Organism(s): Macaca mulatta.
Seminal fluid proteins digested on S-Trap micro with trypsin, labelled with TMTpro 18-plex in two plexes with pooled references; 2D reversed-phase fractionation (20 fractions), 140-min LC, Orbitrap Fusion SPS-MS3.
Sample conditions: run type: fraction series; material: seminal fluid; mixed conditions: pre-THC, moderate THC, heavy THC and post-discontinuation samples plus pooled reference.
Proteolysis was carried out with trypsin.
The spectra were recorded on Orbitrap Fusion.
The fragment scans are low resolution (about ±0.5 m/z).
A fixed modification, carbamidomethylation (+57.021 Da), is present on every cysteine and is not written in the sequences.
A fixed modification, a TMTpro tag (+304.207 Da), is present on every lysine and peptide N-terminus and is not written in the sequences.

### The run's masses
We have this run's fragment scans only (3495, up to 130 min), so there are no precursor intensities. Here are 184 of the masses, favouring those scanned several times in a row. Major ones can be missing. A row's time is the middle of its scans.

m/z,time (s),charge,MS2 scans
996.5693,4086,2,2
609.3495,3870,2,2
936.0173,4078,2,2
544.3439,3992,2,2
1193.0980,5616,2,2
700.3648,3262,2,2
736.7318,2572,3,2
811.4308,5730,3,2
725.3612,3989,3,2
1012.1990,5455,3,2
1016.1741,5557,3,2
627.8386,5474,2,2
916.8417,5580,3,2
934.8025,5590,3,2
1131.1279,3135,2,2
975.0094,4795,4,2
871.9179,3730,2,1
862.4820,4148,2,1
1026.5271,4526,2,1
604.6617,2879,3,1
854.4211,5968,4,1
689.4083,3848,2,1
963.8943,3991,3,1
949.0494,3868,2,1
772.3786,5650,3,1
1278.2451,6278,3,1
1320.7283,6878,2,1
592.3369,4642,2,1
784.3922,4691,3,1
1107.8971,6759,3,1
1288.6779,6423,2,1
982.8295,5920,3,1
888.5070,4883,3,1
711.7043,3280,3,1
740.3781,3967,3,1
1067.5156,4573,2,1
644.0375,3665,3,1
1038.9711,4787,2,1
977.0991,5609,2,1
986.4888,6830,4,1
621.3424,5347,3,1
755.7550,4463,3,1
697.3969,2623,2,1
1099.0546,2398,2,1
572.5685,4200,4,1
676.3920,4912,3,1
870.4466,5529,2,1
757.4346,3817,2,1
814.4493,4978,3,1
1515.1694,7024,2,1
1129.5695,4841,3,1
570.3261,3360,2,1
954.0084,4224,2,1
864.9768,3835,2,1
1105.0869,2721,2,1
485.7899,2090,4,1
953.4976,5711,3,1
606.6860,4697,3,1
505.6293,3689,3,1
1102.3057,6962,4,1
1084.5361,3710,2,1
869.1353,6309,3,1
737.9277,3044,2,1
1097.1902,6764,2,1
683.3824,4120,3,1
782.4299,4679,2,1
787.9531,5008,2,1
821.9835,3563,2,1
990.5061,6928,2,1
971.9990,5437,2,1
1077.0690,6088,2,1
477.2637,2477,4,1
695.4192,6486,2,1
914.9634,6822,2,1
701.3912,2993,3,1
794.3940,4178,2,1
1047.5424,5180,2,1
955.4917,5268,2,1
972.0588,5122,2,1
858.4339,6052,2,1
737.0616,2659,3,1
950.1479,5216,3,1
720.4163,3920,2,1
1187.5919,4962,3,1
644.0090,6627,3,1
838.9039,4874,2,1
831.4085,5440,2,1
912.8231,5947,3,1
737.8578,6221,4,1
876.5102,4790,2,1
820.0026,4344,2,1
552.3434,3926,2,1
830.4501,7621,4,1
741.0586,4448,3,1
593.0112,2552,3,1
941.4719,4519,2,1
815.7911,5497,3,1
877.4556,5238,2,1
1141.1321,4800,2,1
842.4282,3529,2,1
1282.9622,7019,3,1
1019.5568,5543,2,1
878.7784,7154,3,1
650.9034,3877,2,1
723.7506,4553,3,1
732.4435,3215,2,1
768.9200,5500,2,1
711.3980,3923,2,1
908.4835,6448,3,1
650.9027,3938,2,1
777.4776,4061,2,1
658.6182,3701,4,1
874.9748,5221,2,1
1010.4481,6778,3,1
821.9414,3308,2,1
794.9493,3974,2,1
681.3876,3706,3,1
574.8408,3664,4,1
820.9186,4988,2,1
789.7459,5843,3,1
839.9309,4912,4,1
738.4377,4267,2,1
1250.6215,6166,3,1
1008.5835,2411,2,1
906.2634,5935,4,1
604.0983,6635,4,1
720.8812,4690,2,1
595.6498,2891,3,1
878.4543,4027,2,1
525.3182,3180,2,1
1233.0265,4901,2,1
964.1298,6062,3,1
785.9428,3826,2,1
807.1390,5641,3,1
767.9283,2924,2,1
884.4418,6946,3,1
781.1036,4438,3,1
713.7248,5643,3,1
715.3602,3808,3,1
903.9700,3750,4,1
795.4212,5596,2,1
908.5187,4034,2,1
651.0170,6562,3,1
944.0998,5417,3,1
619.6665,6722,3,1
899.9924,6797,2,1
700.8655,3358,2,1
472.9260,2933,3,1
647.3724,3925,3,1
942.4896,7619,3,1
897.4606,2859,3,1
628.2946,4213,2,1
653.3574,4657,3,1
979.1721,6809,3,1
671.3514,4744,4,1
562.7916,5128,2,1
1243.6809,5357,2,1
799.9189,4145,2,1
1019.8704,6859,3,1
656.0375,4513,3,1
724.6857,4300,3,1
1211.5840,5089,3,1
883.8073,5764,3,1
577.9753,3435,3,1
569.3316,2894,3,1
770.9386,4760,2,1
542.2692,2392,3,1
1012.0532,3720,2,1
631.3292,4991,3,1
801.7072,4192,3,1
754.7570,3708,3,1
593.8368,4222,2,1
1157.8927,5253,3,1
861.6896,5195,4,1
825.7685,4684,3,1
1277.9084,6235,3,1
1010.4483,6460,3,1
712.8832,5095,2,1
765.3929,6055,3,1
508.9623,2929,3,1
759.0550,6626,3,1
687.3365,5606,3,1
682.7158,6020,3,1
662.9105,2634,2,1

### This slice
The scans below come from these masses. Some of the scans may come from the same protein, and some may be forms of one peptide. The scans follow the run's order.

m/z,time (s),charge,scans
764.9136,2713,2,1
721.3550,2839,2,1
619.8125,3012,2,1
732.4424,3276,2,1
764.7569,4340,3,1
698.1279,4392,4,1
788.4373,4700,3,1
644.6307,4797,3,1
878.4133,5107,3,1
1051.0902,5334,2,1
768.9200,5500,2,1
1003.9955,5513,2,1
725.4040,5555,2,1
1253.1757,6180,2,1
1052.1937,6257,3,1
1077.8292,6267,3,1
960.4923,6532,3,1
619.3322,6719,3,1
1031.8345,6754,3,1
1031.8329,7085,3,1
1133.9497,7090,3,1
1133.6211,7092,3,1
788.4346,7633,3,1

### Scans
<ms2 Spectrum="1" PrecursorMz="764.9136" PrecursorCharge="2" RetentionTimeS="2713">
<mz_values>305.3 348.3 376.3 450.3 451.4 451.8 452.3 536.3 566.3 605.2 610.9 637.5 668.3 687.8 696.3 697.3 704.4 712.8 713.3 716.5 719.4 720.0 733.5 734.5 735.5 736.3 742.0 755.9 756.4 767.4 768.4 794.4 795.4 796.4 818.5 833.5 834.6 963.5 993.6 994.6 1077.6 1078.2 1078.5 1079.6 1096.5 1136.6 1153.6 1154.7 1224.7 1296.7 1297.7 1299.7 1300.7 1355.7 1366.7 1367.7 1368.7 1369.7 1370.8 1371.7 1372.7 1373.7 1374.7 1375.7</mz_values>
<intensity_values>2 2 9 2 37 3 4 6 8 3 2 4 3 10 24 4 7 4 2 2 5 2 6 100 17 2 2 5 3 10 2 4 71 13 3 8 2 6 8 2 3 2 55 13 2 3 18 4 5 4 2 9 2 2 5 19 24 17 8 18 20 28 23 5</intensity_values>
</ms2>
Annotation:
mz,ion
451.4,y1 +K
566.3,y2 +D
637.5,y3 +A
734.5,y4 +P
833.5,y5 +V
993.6,y6 +C
1153.6,y7 +C
376.3,b1 +A
536.3,b2 +C
696.3,b3 +C
795.4,b4 +V
963.5,b6 +PA
1078.5,b7 +D
716.5,y4-H2O
1136.6,y7-NH3
348.3,a1
668.3,a3
755.9,prec-H2O²⁺
697.3,b3 13C
735.5,y4 13C
796.4,b4 13C
834.6,y5 13C
994.6,y6 13C
1079.6,b7 13C
1154.7,y7 13C
Putative peptide: ACCVPADK (firm, 99%)

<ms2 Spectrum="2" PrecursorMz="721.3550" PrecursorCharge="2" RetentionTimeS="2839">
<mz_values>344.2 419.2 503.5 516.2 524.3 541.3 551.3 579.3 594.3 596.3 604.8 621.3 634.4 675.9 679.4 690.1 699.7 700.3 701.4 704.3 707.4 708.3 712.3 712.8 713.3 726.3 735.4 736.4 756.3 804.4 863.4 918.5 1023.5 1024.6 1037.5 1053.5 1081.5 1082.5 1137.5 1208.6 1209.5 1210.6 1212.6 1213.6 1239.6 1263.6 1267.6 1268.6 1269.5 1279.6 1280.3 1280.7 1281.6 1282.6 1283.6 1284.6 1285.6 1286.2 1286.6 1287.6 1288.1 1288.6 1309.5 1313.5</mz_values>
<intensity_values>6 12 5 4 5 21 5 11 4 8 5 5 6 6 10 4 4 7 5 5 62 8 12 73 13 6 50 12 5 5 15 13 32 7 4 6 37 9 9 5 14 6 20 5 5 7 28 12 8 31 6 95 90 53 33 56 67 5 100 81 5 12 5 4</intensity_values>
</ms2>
Annotation:
mz,ion
524.3,y3 +YWR
735.4,y5 +PN
863.4,y6 +Q
1023.5,y7 +C
419.2,b1 +N
579.3,b2 +C
707.4,b3 +Q
804.4,b4 +P
918.5,b5 +N
1081.5,b6 +Y
1267.6,b7 +W
344.2,y2-NH3
621.3,y4-NH3
551.3,a2
679.4,a3
1053.5,a6
712.8,prec-H2O²⁺
708.3,b3 13C
736.4,y5 13C
1024.6,y7 13C
1082.5,b6 13C
1268.6,b7 13C
Putative peptide: NCQPNYWR (firm, 99%)

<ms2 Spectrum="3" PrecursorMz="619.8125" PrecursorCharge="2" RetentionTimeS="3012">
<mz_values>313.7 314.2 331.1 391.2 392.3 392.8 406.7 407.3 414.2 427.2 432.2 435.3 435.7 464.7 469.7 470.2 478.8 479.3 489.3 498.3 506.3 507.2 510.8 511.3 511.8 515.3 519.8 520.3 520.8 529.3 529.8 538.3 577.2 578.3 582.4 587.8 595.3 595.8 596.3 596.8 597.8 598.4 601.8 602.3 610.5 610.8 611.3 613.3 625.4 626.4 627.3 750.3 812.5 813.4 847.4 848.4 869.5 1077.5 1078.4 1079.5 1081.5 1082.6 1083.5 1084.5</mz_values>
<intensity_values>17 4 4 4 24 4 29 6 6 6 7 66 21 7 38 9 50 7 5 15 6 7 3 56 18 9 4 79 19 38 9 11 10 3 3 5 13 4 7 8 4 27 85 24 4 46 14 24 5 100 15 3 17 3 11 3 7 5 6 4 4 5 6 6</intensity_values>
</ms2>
Annotation:
mz,ion
427.2,y4
613.3,y5 +W
750.3,y6 +H
847.4,y7 +P
392.3,b1 +S
489.3,b2 +P
626.4,b3 +H
812.5,b4 +W
406.7,b4²⁺
869.5,b5 +G
435.3,b5²⁺
478.8,b6²⁺ +S
529.3,b7²⁺ +T
595.3,y5-H2O
598.4,a3
610.8,prec-H2O²⁺
627.3,b3 13C
813.4,b4 13C
848.4,y7 13C
Putative peptide: SPHWGSTY (firm, 99%)

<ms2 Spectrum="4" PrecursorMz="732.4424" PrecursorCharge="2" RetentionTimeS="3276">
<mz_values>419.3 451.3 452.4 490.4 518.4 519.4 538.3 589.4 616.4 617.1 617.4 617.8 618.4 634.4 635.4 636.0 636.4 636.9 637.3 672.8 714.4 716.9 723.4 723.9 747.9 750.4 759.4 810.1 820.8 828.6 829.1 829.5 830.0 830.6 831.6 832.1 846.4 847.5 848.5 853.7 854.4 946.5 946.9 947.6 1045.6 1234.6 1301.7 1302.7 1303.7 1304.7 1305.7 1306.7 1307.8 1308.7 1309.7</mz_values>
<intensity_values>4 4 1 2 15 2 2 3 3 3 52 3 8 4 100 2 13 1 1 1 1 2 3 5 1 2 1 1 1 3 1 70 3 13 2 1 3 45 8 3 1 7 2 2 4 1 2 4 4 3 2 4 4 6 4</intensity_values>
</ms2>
Annotation:
mz,ion
451.3,y1 +K
538.3,y2 +S
635.4,y3 +P
750.4,y4 +D
847.5,y5 +P
946.5,y6 +V
1045.6,y7 +V
419.3,b1 +N
518.4,b2 +V
617.4,b3 +V
829.5,b5 +PD
589.4,a3
723.4,prec-H2O²⁺
452.4,y1 13C
519.4,b2 13C
848.5,y5 13C
Putative peptide: NVVPDPSK (firm, 99%)

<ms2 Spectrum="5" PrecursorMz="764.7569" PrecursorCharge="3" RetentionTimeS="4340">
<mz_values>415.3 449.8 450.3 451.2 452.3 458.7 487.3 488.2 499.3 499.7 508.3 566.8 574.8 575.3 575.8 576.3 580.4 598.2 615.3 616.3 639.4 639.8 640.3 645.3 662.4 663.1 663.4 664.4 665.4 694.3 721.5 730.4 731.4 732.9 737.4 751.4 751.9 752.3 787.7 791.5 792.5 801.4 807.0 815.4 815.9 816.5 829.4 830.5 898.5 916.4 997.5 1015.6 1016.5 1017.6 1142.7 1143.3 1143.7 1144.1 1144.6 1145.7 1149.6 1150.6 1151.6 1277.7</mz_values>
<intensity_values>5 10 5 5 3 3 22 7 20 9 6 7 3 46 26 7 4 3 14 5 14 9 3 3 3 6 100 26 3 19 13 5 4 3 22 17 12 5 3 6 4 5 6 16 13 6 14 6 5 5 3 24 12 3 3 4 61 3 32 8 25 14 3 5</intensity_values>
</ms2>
Annotation:
mz,ion
451.2,y1 +K
663.4,y3 +PD
791.5,y4 +Q
1149.6,y7 +PNF
575.3,y7²⁺
1277.7,y8 +Q
639.4,y8²⁺
730.4,b4
829.4,b5 +V
1015.6,b7 +SV
508.3,b7²⁺
1143.7,b8 +Q
751.4,b11²⁺ +PNF
815.4,b12²⁺ +Q
898.5,b6-H2O
499.3,b7-H2O²⁺
664.4,y3 13C
792.5,y4 13C
830.5,b5 13C
1016.5,b7 13C
1150.6,y7 13C
Putative peptide: PEAQVSVQPNFQPDK (firm, 99%)

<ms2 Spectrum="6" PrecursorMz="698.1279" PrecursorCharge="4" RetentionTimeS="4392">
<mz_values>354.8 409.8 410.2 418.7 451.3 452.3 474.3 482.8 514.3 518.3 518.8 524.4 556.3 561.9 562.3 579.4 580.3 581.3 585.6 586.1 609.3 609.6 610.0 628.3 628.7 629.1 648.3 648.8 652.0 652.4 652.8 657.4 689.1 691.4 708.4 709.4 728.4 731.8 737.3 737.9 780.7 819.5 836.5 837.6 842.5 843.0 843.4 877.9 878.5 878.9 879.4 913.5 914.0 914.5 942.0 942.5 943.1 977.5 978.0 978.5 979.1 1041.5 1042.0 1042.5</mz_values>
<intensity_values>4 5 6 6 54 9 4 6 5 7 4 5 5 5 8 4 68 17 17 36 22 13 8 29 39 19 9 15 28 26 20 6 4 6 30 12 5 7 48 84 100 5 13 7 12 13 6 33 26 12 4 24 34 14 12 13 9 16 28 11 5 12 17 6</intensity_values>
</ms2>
Annotation:
mz,ion
451.3,y1 +K
580.3,y2 +E
708.4,y3 +Q
354.8,y3²⁺
836.5,y4 +Q
418.7,y4²⁺
482.8,y6²⁺ +GA
518.3,y7²⁺ +A
556.3,b8²⁺
657.4,b10²⁺ +TT
737.3,b11²⁺ +C
842.5,b13²⁺ +PL
877.9,b14²⁺ +A
913.5,b15²⁺ +A
942.5,b16²⁺ +G
978.0,b17²⁺ +A
1041.5,b18²⁺ +Q
562.3,y2-H2O
691.4,y3-NH3
819.5,y4-NH3
514.3,b3-H2O
648.3,b10-H2O²⁺
452.3,y1 13C
581.3,y2 13C
709.4,y3 13C
837.6,y4 13C
Putative peptide: VAGDHVDLTTCPLAAGAQQEK (firm, 99%)

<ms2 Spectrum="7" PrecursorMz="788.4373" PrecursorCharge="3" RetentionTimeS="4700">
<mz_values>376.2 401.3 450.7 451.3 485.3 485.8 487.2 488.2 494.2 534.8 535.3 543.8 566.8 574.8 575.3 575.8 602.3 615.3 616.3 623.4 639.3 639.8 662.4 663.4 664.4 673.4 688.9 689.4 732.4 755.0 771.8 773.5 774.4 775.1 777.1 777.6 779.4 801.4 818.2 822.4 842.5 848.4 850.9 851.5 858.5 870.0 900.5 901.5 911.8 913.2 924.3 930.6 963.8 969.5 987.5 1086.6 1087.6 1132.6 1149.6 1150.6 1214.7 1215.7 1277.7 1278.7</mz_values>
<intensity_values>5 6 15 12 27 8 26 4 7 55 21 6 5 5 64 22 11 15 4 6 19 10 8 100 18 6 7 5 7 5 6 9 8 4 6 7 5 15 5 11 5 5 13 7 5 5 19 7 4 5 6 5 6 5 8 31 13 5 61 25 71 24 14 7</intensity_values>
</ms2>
Against scan 5, the neutral mass is about 71.04 Da heavier. Recurring here: scan 5's y1, y3, y7, y7²⁺, y8 and y8²⁺. Shifted by that mass, divided by the ion's charge: that scan's b4 to 801.4 (b5 here), b5 to 900.5 (b6 here), b7 to 1086.6 (b8 here), b7²⁺ to 543.8 (b8²⁺ here), b8 to 1214.7 (b9 here).
Annotation:
mz,ion
451.3,y1 +K
663.4,y3 +PD
1149.6,y7
575.3,y7²⁺
1277.7,y8 +Q
639.3,y8²⁺
688.9,y9²⁺ +V
732.4,y10²⁺ +S
376.2,b1 +A
602.3,b3 +PE
673.4,b4 +A
801.4,b5 +Q
900.5,b6 +V
450.7,b6²⁺
987.5,b7 +S
1086.6,b8 +V
543.8,b8²⁺
1214.7,b9 +Q
850.9,b13²⁺
1132.6,y7-NH3
969.5,b7-H2O
534.8,b8-H2O²⁺
664.4,y3 13C
901.5,b6 13C
1087.6,b8 13C
1150.6,y7 13C
1215.7,b9 13C
1278.7,y8 13C
Putative peptide: APEAQVSVQPNFQPDK (firm, 99%)

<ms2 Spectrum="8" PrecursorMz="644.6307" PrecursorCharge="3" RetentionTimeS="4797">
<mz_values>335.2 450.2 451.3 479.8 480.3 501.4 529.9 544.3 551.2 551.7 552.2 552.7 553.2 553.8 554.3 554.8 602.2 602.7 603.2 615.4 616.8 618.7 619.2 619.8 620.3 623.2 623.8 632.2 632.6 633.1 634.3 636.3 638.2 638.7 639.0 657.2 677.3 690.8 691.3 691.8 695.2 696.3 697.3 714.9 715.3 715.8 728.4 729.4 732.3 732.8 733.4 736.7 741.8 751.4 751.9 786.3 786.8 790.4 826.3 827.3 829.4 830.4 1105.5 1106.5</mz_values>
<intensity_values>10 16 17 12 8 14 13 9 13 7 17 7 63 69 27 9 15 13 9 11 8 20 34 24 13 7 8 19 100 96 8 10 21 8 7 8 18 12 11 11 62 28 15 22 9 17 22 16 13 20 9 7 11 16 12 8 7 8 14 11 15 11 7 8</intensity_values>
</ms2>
Annotation:
mz,ion
335.2,y2 +CR
450.2,y3 +D
551.2,y4 +T
638.2,y5 +S
695.2,y6 +G
826.3,y7 +M
552.2,y9²⁺ +M(+15.99)E
602.2,y10²⁺ +T
615.4,b2 +YF
728.4,b3 +L
829.4,b4 +T
1105.5,b6 +M(+15.99)E
553.8,b6²⁺
619.2,b7²⁺ +M
690.8,b9²⁺ +GS
741.8,b10²⁺ +T
732.3,y12²⁺ or b10-H2O²⁺
696.3,y6 13C
Putative peptide: YFLTM(+15.99)EMGSTDCR via the M+1 peak (firm, 99%)

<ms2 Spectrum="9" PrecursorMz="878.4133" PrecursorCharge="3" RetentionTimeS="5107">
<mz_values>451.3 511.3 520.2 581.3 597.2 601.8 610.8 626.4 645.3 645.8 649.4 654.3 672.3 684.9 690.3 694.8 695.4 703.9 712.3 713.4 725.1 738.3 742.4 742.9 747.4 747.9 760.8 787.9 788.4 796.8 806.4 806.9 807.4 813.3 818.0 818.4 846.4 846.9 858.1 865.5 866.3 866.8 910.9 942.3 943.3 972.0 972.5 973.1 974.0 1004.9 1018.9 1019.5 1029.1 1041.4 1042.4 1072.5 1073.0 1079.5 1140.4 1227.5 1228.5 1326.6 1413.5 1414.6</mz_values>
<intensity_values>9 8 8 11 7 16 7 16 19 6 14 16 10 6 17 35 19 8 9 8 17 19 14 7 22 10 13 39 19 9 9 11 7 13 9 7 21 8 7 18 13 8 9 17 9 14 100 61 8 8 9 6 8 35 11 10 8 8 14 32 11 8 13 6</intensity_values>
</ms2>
Annotation:
mz,ion
597.2,y4
712.3,y5 +D
813.3,y6 +T
942.3,y7 +E
1041.4,y8 +V
1140.4,y9 +V
1227.5,y10 +S
1326.6,y11 +V
1413.5,y12 +S
1004.9,y17²⁺
1073.0,y18²⁺ +H
626.4,b3 +SPH
610.8,b8²⁺
654.3,b9²⁺ +S
703.9,b10²⁺ +V
747.4,b11²⁺ +S
796.8,b12²⁺ +V
846.4,b13²⁺ +V
910.9,b14²⁺ +E
1018.9,b16²⁺ +TD
694.8,b10-H2O²⁺
738.3,b11-H2O²⁺
787.9,b12-H2O²⁺
943.3,y7 13C
1042.4,y8 13C
1228.5,y10 13C
1414.6,y12 13C
Putative peptide: SPHWGSTYSVSVVETDYDHY (firm, 99%)

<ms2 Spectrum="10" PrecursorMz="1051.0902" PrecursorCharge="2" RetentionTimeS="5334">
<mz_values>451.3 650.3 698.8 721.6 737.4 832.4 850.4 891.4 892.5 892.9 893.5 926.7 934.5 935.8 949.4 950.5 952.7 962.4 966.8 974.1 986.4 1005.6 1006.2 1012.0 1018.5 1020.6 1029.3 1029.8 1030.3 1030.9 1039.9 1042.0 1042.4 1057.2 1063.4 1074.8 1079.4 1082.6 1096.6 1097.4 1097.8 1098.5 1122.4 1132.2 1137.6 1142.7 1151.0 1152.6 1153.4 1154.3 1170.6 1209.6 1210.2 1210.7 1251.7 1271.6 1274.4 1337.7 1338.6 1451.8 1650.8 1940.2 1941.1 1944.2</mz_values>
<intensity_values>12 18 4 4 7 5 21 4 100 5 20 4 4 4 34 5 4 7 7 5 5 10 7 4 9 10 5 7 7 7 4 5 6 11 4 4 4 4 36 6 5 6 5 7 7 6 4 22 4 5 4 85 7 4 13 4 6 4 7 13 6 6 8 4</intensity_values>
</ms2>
Annotation:
mz,ion
451.3,y1 +K
892.5,y5
1005.6,y6 +L
1152.6,y7 +F
1251.7,y8 +V
1451.8,y10 +SI
650.3,b3 +TED
737.4,b4 +S
850.4,b5 +I
949.4,b6 +V
1096.6,b7 +F
1209.6,b8 +L
1650.8,b12
832.4,b5-H2O
1042.0,prec-H2O²⁺
950.5,b6 13C
1097.4,b7 13C
Putative peptide: TEDSIVFLPQTDK (firm, 99%)

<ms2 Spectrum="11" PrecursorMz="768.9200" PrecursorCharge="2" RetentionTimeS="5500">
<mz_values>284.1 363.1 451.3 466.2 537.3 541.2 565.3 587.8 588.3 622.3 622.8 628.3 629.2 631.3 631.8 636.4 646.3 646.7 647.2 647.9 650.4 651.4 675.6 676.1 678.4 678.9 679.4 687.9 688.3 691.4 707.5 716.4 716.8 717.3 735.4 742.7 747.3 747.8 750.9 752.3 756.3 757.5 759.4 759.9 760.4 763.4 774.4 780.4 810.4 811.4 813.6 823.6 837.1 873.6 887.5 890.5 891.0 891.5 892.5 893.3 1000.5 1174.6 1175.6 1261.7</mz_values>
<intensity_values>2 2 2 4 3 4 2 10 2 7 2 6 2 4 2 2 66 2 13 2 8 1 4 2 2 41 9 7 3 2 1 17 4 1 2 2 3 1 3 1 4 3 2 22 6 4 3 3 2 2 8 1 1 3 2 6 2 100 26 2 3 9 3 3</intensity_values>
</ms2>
Annotation:
mz,ion
363.1,y4
646.3,y7 +PGE
774.4,y8 +Q
887.5,y9 +L
1000.5,y10 +L
537.3,b2 +TM
650.4,b3 +L
763.4,b4 +L
891.5,b5 +Q
1174.6,b8 +PGE
1261.7,b9 +S
628.3,y7-H2O
756.3,y8-H2O
873.6,b5-H2O
622.3,a3
735.4,a4
759.9,prec-H2O²⁺
629.2,y7-H2O 13C
651.4,b3 13C
892.5,b5 13C
1175.6,b8 13C
Putative peptide: TMLLQPGESLGS (firm, 99%)

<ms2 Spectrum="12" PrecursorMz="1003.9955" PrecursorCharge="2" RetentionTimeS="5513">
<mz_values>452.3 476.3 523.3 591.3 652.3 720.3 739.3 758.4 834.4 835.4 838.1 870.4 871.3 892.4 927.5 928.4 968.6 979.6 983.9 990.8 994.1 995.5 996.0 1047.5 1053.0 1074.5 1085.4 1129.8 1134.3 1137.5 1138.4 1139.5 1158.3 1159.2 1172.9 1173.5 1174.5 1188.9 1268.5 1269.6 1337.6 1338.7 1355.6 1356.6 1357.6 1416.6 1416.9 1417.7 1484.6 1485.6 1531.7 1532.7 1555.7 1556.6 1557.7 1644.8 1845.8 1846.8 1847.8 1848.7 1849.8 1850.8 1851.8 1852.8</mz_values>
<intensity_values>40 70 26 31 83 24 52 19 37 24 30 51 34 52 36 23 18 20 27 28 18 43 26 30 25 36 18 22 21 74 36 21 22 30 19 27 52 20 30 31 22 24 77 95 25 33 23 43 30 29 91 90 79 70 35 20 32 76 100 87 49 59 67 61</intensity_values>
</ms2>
Annotation:
mz,ion
476.3,y4
591.3,y5 +D
720.3,y6 +E
834.4,y7 +N
1137.5,y10 +GFV
1268.5,y11 +M
1355.6,y12 +S
1484.6,y13 +E
1555.7,y14 +A
452.3,b1 +F
523.3,b2 +A
652.3,b3 +E
739.3,b4 +S
870.4,b5 +M
927.5,b6 +G
1074.5,b7 +F
1173.5,b8 +V
1416.6,b10 +NE
1531.7,b11 +D
1644.8,b12 +L
1337.6,y12-H2O
1269.6,b9-H2O
835.4,y7 13C
871.3,b5 13C
928.4,b6 13C
1138.4,y10 13C
1485.6,y13 13C
1532.7,b11 13C
1556.6,y14 13C
Putative peptide: FAESMGFVNEDLSTR (firm, 99%)

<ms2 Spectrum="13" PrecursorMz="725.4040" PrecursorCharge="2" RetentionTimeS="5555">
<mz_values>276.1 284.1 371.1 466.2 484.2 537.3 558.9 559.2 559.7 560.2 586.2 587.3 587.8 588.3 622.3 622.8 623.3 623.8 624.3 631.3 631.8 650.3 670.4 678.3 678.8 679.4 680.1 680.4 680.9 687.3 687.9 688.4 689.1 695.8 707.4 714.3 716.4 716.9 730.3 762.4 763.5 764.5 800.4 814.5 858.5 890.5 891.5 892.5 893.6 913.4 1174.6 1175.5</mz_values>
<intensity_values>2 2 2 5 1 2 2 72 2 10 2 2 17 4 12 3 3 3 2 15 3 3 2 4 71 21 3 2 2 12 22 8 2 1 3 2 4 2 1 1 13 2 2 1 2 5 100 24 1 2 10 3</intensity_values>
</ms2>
Relative to scan 11, the neutral mass is about 87.03 Da lighter. Recurring here: scan 11's b2, b3, b4, b5 and b8. Shifted by that mass: that scan's y7 to 559.2 (y6 here), y8 to 687.3 (y7 here), y9 to 800.4 (y8 here).
Annotation:
mz,ion
559.2,y6
687.3,y7 +Q
800.4,y8 +L
537.3,b2 +TM
650.3,b3 +L
763.5,b4 +L
891.5,b5 +Q
1174.6,b8 +PGE
622.3,a3
716.4,prec-H2O²⁺
764.5,b4 13C
892.5,b5 13C
1175.5,b8 13C
Putative peptide: TMLLQPGESLG (firm, 99%)

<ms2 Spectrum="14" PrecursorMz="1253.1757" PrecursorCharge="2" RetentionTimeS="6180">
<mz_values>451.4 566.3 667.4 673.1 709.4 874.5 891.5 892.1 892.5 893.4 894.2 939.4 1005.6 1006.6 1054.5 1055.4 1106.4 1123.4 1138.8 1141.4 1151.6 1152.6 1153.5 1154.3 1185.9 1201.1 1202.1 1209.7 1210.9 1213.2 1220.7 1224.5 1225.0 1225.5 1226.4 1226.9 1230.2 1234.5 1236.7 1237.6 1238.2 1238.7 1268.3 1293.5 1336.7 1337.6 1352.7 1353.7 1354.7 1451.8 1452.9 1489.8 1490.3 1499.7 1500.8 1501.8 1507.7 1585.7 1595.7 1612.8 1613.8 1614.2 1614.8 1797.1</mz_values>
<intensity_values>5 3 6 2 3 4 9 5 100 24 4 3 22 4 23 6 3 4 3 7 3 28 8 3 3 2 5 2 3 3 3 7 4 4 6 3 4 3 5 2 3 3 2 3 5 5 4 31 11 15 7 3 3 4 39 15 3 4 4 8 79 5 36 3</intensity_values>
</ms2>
Against scan 10, this peptide measures about 404.17 Da heavier. Recurring here: scan 10's y1, y5, y6, y7 and y10. Moved by the same mass: that scan's b3 to 1054.5 (b7 here), b4 to 1141.4 (b8 here), b6 to 1353.7 (b10 here), b7 to 1500.8 (b11 here), b8 to 1613.8 (b12 here).
Annotation:
mz,ion
451.4,y1 +K
566.3,y2 +D
667.4,y3 +T
892.5,y5 +PQ
1005.6,y6 +L
1152.6,y7 +F
1451.8,y10 +SIV
1797.1,y13 +TED
709.4,b4
939.4,b6 +TE
1054.5,b7 +D
1141.4,b8 +S
1353.7,b10 +IV
1500.8,b11 +F
1613.8,b12 +L
874.5,y5-H2O
1123.4,b8-H2O
1236.7,b9-H2O
1336.7,b10-NH3
1595.7,b12-H2O
893.4,y5 13C
1006.6,y6 13C
1055.4,b7 13C
1153.5,y7 13C
1337.6,b10-NH3 13C
1354.7,b10 13C
1452.9,y10 13C
1501.8,b11 13C
Putative peptide: AQ(+0.98)GFTEDSIVFLPQTDK (good, 95%)

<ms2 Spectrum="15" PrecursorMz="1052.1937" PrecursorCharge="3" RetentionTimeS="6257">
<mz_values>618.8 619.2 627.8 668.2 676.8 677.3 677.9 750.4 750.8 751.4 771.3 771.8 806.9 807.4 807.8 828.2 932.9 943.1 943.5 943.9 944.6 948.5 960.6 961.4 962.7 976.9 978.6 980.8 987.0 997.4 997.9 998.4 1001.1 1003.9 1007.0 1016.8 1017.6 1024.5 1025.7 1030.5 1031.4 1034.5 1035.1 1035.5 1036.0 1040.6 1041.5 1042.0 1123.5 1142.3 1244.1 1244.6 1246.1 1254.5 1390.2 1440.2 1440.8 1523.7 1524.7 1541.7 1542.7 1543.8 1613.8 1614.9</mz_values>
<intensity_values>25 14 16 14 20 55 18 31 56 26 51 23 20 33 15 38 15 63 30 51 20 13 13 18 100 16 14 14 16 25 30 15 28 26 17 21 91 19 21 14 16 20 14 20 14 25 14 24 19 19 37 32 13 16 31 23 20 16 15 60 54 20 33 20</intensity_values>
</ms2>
Annotation:
mz,ion
668.2,y5
1541.7,y10
771.3,y10²⁺
828.2,y11²⁺ +L
1254.5,b9
750.8,b11²⁺ +VF
1613.8,b12 +L
807.4,b12²⁺
1244.1,b17²⁺
1440.2,b20²⁺ +CMT
1523.7,y10-H2O
1123.5,b8-H2O
1524.7,y10-H2O 13C
1542.7,y10 13C
1614.9,b12 13C
Putative peptide: AQ(+0.98)GFTEDSIVFLPQTDKCMTEQ (fair, 80%)

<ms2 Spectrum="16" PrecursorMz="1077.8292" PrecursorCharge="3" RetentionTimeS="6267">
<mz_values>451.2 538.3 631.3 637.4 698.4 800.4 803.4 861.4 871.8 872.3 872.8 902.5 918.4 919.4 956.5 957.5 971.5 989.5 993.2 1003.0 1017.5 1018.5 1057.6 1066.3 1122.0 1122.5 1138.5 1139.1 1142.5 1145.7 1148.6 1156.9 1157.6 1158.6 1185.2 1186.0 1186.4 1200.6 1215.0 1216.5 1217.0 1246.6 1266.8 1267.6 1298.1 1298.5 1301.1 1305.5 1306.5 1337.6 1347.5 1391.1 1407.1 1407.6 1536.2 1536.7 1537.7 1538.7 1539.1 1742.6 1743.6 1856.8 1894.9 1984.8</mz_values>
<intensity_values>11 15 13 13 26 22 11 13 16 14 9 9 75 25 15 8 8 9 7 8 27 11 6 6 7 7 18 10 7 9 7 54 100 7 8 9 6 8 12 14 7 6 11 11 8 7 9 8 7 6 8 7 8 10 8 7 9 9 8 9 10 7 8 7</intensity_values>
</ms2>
Annotation: -
Putative peptide: no peptide assigned

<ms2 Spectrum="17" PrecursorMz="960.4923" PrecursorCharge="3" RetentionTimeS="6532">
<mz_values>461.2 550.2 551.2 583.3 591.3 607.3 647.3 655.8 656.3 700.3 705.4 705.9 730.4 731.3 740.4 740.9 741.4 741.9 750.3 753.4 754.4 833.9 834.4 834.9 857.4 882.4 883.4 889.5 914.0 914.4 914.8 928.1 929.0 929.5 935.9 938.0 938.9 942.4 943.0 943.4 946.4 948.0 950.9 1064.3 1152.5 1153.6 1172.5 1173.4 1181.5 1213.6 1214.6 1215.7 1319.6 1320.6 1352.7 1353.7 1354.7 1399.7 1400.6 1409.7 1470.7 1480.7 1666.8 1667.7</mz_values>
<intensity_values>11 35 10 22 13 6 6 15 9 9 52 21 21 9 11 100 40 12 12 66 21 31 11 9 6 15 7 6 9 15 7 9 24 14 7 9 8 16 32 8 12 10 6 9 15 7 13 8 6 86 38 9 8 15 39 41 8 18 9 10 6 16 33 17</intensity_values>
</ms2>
Annotation:
mz,ion
656.3,y6
753.4,y7 +P
1213.6,y11
607.3,y11²⁺
1399.7,y12 +W
700.3,y12²⁺
1470.7,y13 +A
591.3,b4
1181.5,b10
655.8,b11²⁺ +E
1409.7,b12 +V
705.4,b12²⁺
1480.7,b13 +A
740.9,b13²⁺
1666.8,b14 +W
833.9,b14²⁺
882.4,y8 or b7
754.4,y7 13C
1214.6,y11 13C
1400.6,y12 13C
1667.7,b14 13C
Putative peptide: AAGSSGFEAVEVAWPYAEPPEALAR (good, 90%)

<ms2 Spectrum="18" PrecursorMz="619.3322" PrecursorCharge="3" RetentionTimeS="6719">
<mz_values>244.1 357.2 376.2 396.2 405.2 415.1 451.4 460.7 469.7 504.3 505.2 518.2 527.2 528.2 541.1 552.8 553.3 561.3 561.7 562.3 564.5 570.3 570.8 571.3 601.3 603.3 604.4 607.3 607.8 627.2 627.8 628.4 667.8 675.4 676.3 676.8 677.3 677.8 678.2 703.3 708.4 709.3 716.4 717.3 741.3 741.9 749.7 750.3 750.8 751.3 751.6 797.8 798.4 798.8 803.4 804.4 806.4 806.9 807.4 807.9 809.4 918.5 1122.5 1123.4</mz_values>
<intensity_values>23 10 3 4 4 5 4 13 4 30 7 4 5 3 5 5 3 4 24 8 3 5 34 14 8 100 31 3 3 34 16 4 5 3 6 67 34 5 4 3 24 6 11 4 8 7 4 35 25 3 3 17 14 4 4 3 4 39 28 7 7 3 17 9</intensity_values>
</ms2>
Annotation:
mz,ion
244.1,y2 +PQ
357.2,y3 +L
603.3,y5 +VF
716.4,y6 +I
803.4,y7 +S
918.5,y8 +D
376.2,b1 +A
561.3,b3 +QG
708.4,b4 +F
809.4,b5 +T
527.2,b7²⁺ +ED
570.8,b8²⁺ +S
627.2,b9²⁺ +I
676.8,b10²⁺ +V
750.3,b11²⁺ +F
806.9,b12²⁺ +L
518.2,b7-H2O²⁺
1122.5,b8-H2O
561.7,b8-H2O²⁺
741.3,b11-H2O²⁺
504.3,y4 or b2
604.4,y5 13C
709.3,b4 13C
717.3,y6 13C
1123.4,b8-H2O 13C
Putative peptide: AQGFTEDSIVFLPQ (firm, 99%)

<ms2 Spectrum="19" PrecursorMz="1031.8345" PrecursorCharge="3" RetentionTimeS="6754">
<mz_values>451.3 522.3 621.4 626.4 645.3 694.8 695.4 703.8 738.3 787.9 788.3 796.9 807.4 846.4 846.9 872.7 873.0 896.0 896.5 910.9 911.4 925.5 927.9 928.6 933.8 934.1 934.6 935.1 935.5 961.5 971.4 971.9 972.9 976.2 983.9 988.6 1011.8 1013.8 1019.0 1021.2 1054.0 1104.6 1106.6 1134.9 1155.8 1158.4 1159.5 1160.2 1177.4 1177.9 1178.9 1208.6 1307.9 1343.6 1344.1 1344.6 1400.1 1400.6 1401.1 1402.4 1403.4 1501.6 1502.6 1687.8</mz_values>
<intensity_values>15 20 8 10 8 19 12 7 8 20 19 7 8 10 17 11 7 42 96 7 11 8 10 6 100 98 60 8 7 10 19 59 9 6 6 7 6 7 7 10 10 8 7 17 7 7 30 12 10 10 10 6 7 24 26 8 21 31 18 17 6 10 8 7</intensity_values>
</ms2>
Against scan 9, the neutral mass is about 460.26 Da heavier. Recurring here: scan 9's b3, b10²⁺, b12²⁺, b13²⁺ and b14²⁺. Moved by the same mass: scan 9's y7 to 1402.4 (y11 here), y8 to 1501.6 (y12 here), y10 to 1687.8 (y14 here).
Annotation:
mz,ion
1402.4,y11
1501.6,y12 +V
1687.8,y14 +SV
626.4,b3 +SPH
703.8,b10²⁺
796.9,b12²⁺ +SV
846.9,b13²⁺ +V
911.4,b14²⁺ +E
961.5,b15²⁺ +T
1158.4,b18²⁺ +DYD
872.7,b20³⁺ +HY
1343.6,b21²⁺ +A
896.5,b21³⁺
1400.6,b22²⁺ +L
933.8,b22³⁺
971.9,b23³⁺ +L
787.9,b12-H2O²⁺
1403.4,y11 13C
1502.6,y12 13C
Putative peptide: SPHWGSTYSVSVVETDYDHYALLY (good, 90%)

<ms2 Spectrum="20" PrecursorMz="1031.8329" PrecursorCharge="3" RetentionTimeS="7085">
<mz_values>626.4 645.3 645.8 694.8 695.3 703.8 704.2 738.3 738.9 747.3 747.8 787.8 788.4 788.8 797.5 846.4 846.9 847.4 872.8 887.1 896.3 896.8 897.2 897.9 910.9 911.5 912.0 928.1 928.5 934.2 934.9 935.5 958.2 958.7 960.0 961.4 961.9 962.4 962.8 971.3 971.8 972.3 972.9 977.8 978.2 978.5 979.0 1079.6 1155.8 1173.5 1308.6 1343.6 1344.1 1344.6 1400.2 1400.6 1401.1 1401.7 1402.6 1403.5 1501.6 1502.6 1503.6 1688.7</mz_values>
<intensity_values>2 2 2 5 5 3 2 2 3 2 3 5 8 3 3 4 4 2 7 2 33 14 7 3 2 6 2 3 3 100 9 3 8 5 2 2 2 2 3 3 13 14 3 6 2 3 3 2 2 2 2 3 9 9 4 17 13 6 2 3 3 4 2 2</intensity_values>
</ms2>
Same precursor as scan 19, but 6 min later. Recurring here: scan 19's b14²⁺, b15²⁺, b21²⁺, b21³⁺, b22²⁺, b22³⁺, b23³⁺ and y12.
Annotation:
mz,ion
1501.6,y12
626.4,b3 +SPH
846.4,b13²⁺
910.9,b14²⁺ +E
961.4,b15²⁺ +T
1344.1,b21²⁺
896.3,b21³⁺
1400.6,b22²⁺ +L
934.2,b22³⁺
971.8,b23³⁺ +L
788.4,b12-H2O²⁺ or b12-NH3²⁺
Putative peptide: SPHWGSTYSVSVVETDYDHYALLY (good, 90%)

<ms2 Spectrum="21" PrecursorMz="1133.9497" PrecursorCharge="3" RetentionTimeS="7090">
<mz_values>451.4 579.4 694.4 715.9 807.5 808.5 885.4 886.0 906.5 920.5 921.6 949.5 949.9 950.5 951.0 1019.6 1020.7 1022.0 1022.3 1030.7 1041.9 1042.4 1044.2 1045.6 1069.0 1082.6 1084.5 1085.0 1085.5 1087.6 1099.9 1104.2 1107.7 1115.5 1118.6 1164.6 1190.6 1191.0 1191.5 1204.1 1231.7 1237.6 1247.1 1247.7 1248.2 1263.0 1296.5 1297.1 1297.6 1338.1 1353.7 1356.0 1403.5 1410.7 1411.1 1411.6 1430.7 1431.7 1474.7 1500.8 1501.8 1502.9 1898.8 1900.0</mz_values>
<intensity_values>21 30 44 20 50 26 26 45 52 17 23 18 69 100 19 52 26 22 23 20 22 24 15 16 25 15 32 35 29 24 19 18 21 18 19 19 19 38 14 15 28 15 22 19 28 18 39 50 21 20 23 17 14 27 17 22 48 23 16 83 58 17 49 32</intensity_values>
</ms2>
Annotation:
mz,ion
451.4,y1 +K
579.4,y2 +Q
694.4,y3 +D
807.5,y4 +L
906.5,y5 +V
1019.6,y6 +I
1231.7,y8 +VI
1500.8,y11 +PGD
886.0,b13²⁺
950.5,b14²⁺ +E
1085.0,b17²⁺ +PGD
1191.0,b19²⁺ +VI
1247.7,b20²⁺ +I
1297.1,b21²⁺ +V
1353.7,b22²⁺ +L
1411.1,b23²⁺ +D
808.5,y4 13C
1020.7,y6 13C
1501.8,y11 13C
Putative peptide: ILFHGEGDQ(+0.98)EPELEPGDVIIVLDQK (tentative, 40%) / ILFHGEGDQEPELEPGDVIIVLDQK via the M+1 peak (speculative, 25%)
A deamidated peptide is hard to tell from a heavier isotope of the unmodified one.

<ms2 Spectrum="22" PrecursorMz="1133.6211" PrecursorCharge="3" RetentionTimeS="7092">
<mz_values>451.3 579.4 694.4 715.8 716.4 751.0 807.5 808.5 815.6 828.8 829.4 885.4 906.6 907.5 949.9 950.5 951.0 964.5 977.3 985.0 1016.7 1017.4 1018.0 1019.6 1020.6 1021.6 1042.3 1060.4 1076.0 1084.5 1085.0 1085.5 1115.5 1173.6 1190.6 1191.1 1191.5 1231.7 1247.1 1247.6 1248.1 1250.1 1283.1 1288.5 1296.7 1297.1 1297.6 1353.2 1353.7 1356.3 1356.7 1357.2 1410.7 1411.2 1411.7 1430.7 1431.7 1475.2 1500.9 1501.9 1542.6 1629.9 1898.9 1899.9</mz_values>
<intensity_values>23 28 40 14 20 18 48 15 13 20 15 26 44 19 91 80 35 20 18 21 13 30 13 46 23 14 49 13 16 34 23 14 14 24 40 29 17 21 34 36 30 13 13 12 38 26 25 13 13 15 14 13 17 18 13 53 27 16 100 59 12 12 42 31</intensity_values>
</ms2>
Annotation:
mz,ion
451.3,y1 +K
579.4,y2 +Q
694.4,y3 +D
807.5,y4 +L
906.6,y5 +V
1019.6,y6 +I
1231.7,y8 +VI
1500.9,y11 +PGD
751.0,y11²⁺
1629.9,y12 +E
985.0,y15²⁺ +PEL
1173.6,b8
1430.7,b10 +QE
715.8,b10²⁺
828.8,b12²⁺ +PE
885.4,b13²⁺ +L
1898.9,b14 +E
949.9,b14²⁺
1084.5,b17²⁺ +PGD
1190.6,b19²⁺ +VI
1247.6,b20²⁺ +I
1296.7,b21²⁺ +V
1353.2,b22²⁺ +L
1411.2,b23²⁺ +D
1475.2,b24²⁺ +Q
1018.0,b16-H2O²⁺
815.6,y12²⁺ or b4
1076.0,b17-NH3²⁺ or b17-H2O²⁺
808.5,y4 13C
907.5,y5 13C
1020.6,y6 13C
1431.7,b10 13C
1501.9,y11 13C
1899.9,b14 13C
Putative peptide: ILFHGEGDQEPELEPGDVIIVLDQK (firm, 99%)

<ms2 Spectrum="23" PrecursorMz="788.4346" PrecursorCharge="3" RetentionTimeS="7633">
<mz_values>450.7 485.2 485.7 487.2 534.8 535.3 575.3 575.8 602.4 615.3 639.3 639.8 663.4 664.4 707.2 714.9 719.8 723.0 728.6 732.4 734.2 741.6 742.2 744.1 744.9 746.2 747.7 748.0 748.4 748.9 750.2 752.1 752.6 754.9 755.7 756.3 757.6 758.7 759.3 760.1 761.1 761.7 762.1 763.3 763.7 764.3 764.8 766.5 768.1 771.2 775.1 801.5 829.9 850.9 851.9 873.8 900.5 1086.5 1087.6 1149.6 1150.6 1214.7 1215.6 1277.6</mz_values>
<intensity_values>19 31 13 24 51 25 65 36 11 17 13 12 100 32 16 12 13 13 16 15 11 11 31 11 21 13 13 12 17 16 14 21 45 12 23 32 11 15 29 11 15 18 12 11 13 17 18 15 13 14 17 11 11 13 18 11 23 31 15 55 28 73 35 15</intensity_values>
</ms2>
Same precursor as scan 7, but 49 min later. Recurring here: scan 7's b9, b13²⁺, y3, y7, y7²⁺, y8, y8²⁺ and y10²⁺.
Annotation:
mz,ion
663.4,y3 +PDK
1149.6,y7
575.3,y7²⁺
1277.6,y8 +Q
639.3,y8²⁺
732.4,y10²⁺ +SV
602.4,b3 +APE
801.5,b5 +AQ
900.5,b6 +V
1086.5,b8 +SV
1214.7,b9 +Q
850.9,b13²⁺
534.8,b8-H2O²⁺
664.4,y3 13C
1087.6,b8 13C
1150.6,y7 13C
1215.6,b9 13C
Putative peptide: APEAQVSVQPNFQPDK (fair, 70%)

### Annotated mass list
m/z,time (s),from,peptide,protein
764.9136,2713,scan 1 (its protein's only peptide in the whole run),ACCVPADK,Uncharacterized protein (G7N566) (rests on one peptide)
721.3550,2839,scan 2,NCQPNYWR,AGA
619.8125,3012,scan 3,SPHWGSTY,PTGDS
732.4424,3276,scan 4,NVVPDPSK,AGA
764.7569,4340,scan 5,PEAQVSVQPNFQPDK,PTGDS
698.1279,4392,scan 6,VAGDHVDLTTCPLAAGAQQEK,CST6
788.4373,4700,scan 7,APEAQVSVQPNFQPDK,PTGDS
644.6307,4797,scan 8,YFLTM(+15.99)EMGSTDCR via the M+1 peak,CST6
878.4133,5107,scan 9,SPHWGSTYSVSVVETDYDHY,PTGDS
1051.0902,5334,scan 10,TEDSIVFLPQTDK,PTGDS
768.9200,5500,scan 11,TMLLQPGESLGS,PTGDS
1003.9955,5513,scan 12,FAESMGFVNEDLSTR,a variant or close relative of AGA
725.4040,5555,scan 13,TMLLQPGESLG,PTGDS
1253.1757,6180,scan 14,AQ(+0.98)GFTEDSIVFLPQTDK,PTGDS
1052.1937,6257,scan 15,AQ(+0.98)GFTEDSIVFLPQTDKCMTEQ (uncertain),"PTGDS, if the peptide is right"
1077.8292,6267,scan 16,unknown,-
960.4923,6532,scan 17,AAGSSGFEAVEVAWPYAEPPEALAR,HYI
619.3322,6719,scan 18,AQGFTEDSIVFLPQ,PTGDS
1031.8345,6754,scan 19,SPHWGSTYSVSVVETDYDHYALLY,PTGDS
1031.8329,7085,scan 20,SPHWGSTYSVSVVETDYDHYALLY,PTGDS
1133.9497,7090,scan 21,ILFHGEGDQ(+0.98)EPELEPGDVIIVLDQK (only a guess),"DNAJA4, if the peptide is right"
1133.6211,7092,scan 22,ILFHGEGDQEPELEPGDVIIVLDQK,DNAJA4
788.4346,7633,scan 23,APEAQVSVQPNFQPDK (uncertain),"PTGDS, if the peptide is right"

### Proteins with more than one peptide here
- Scans 2, 4 and 12: 3 peptides of N(4)-(Beta-N-acetylglucosaminyl)-L-asparaginase (AGA, H9EXP4) or of its close relatives.
- Scans 3, 5, 7, 9, 10, 11, 13, 14, 18, 19 and 20: 10 peptides of Prostaglandin-H2 D-isomerase (PTGDS, F7EEW0). These scans cover residues 23-38, 93-104, 109-132 and 169-185 of its 190 residues. Scans 15 and 23 may belong here too.
- Scans 6 and 8: 2 peptides of Cystatin E/M (CST6, A0A5F8AIP9). These scans cover residues 95-107 and 111-131 of its 157 residues.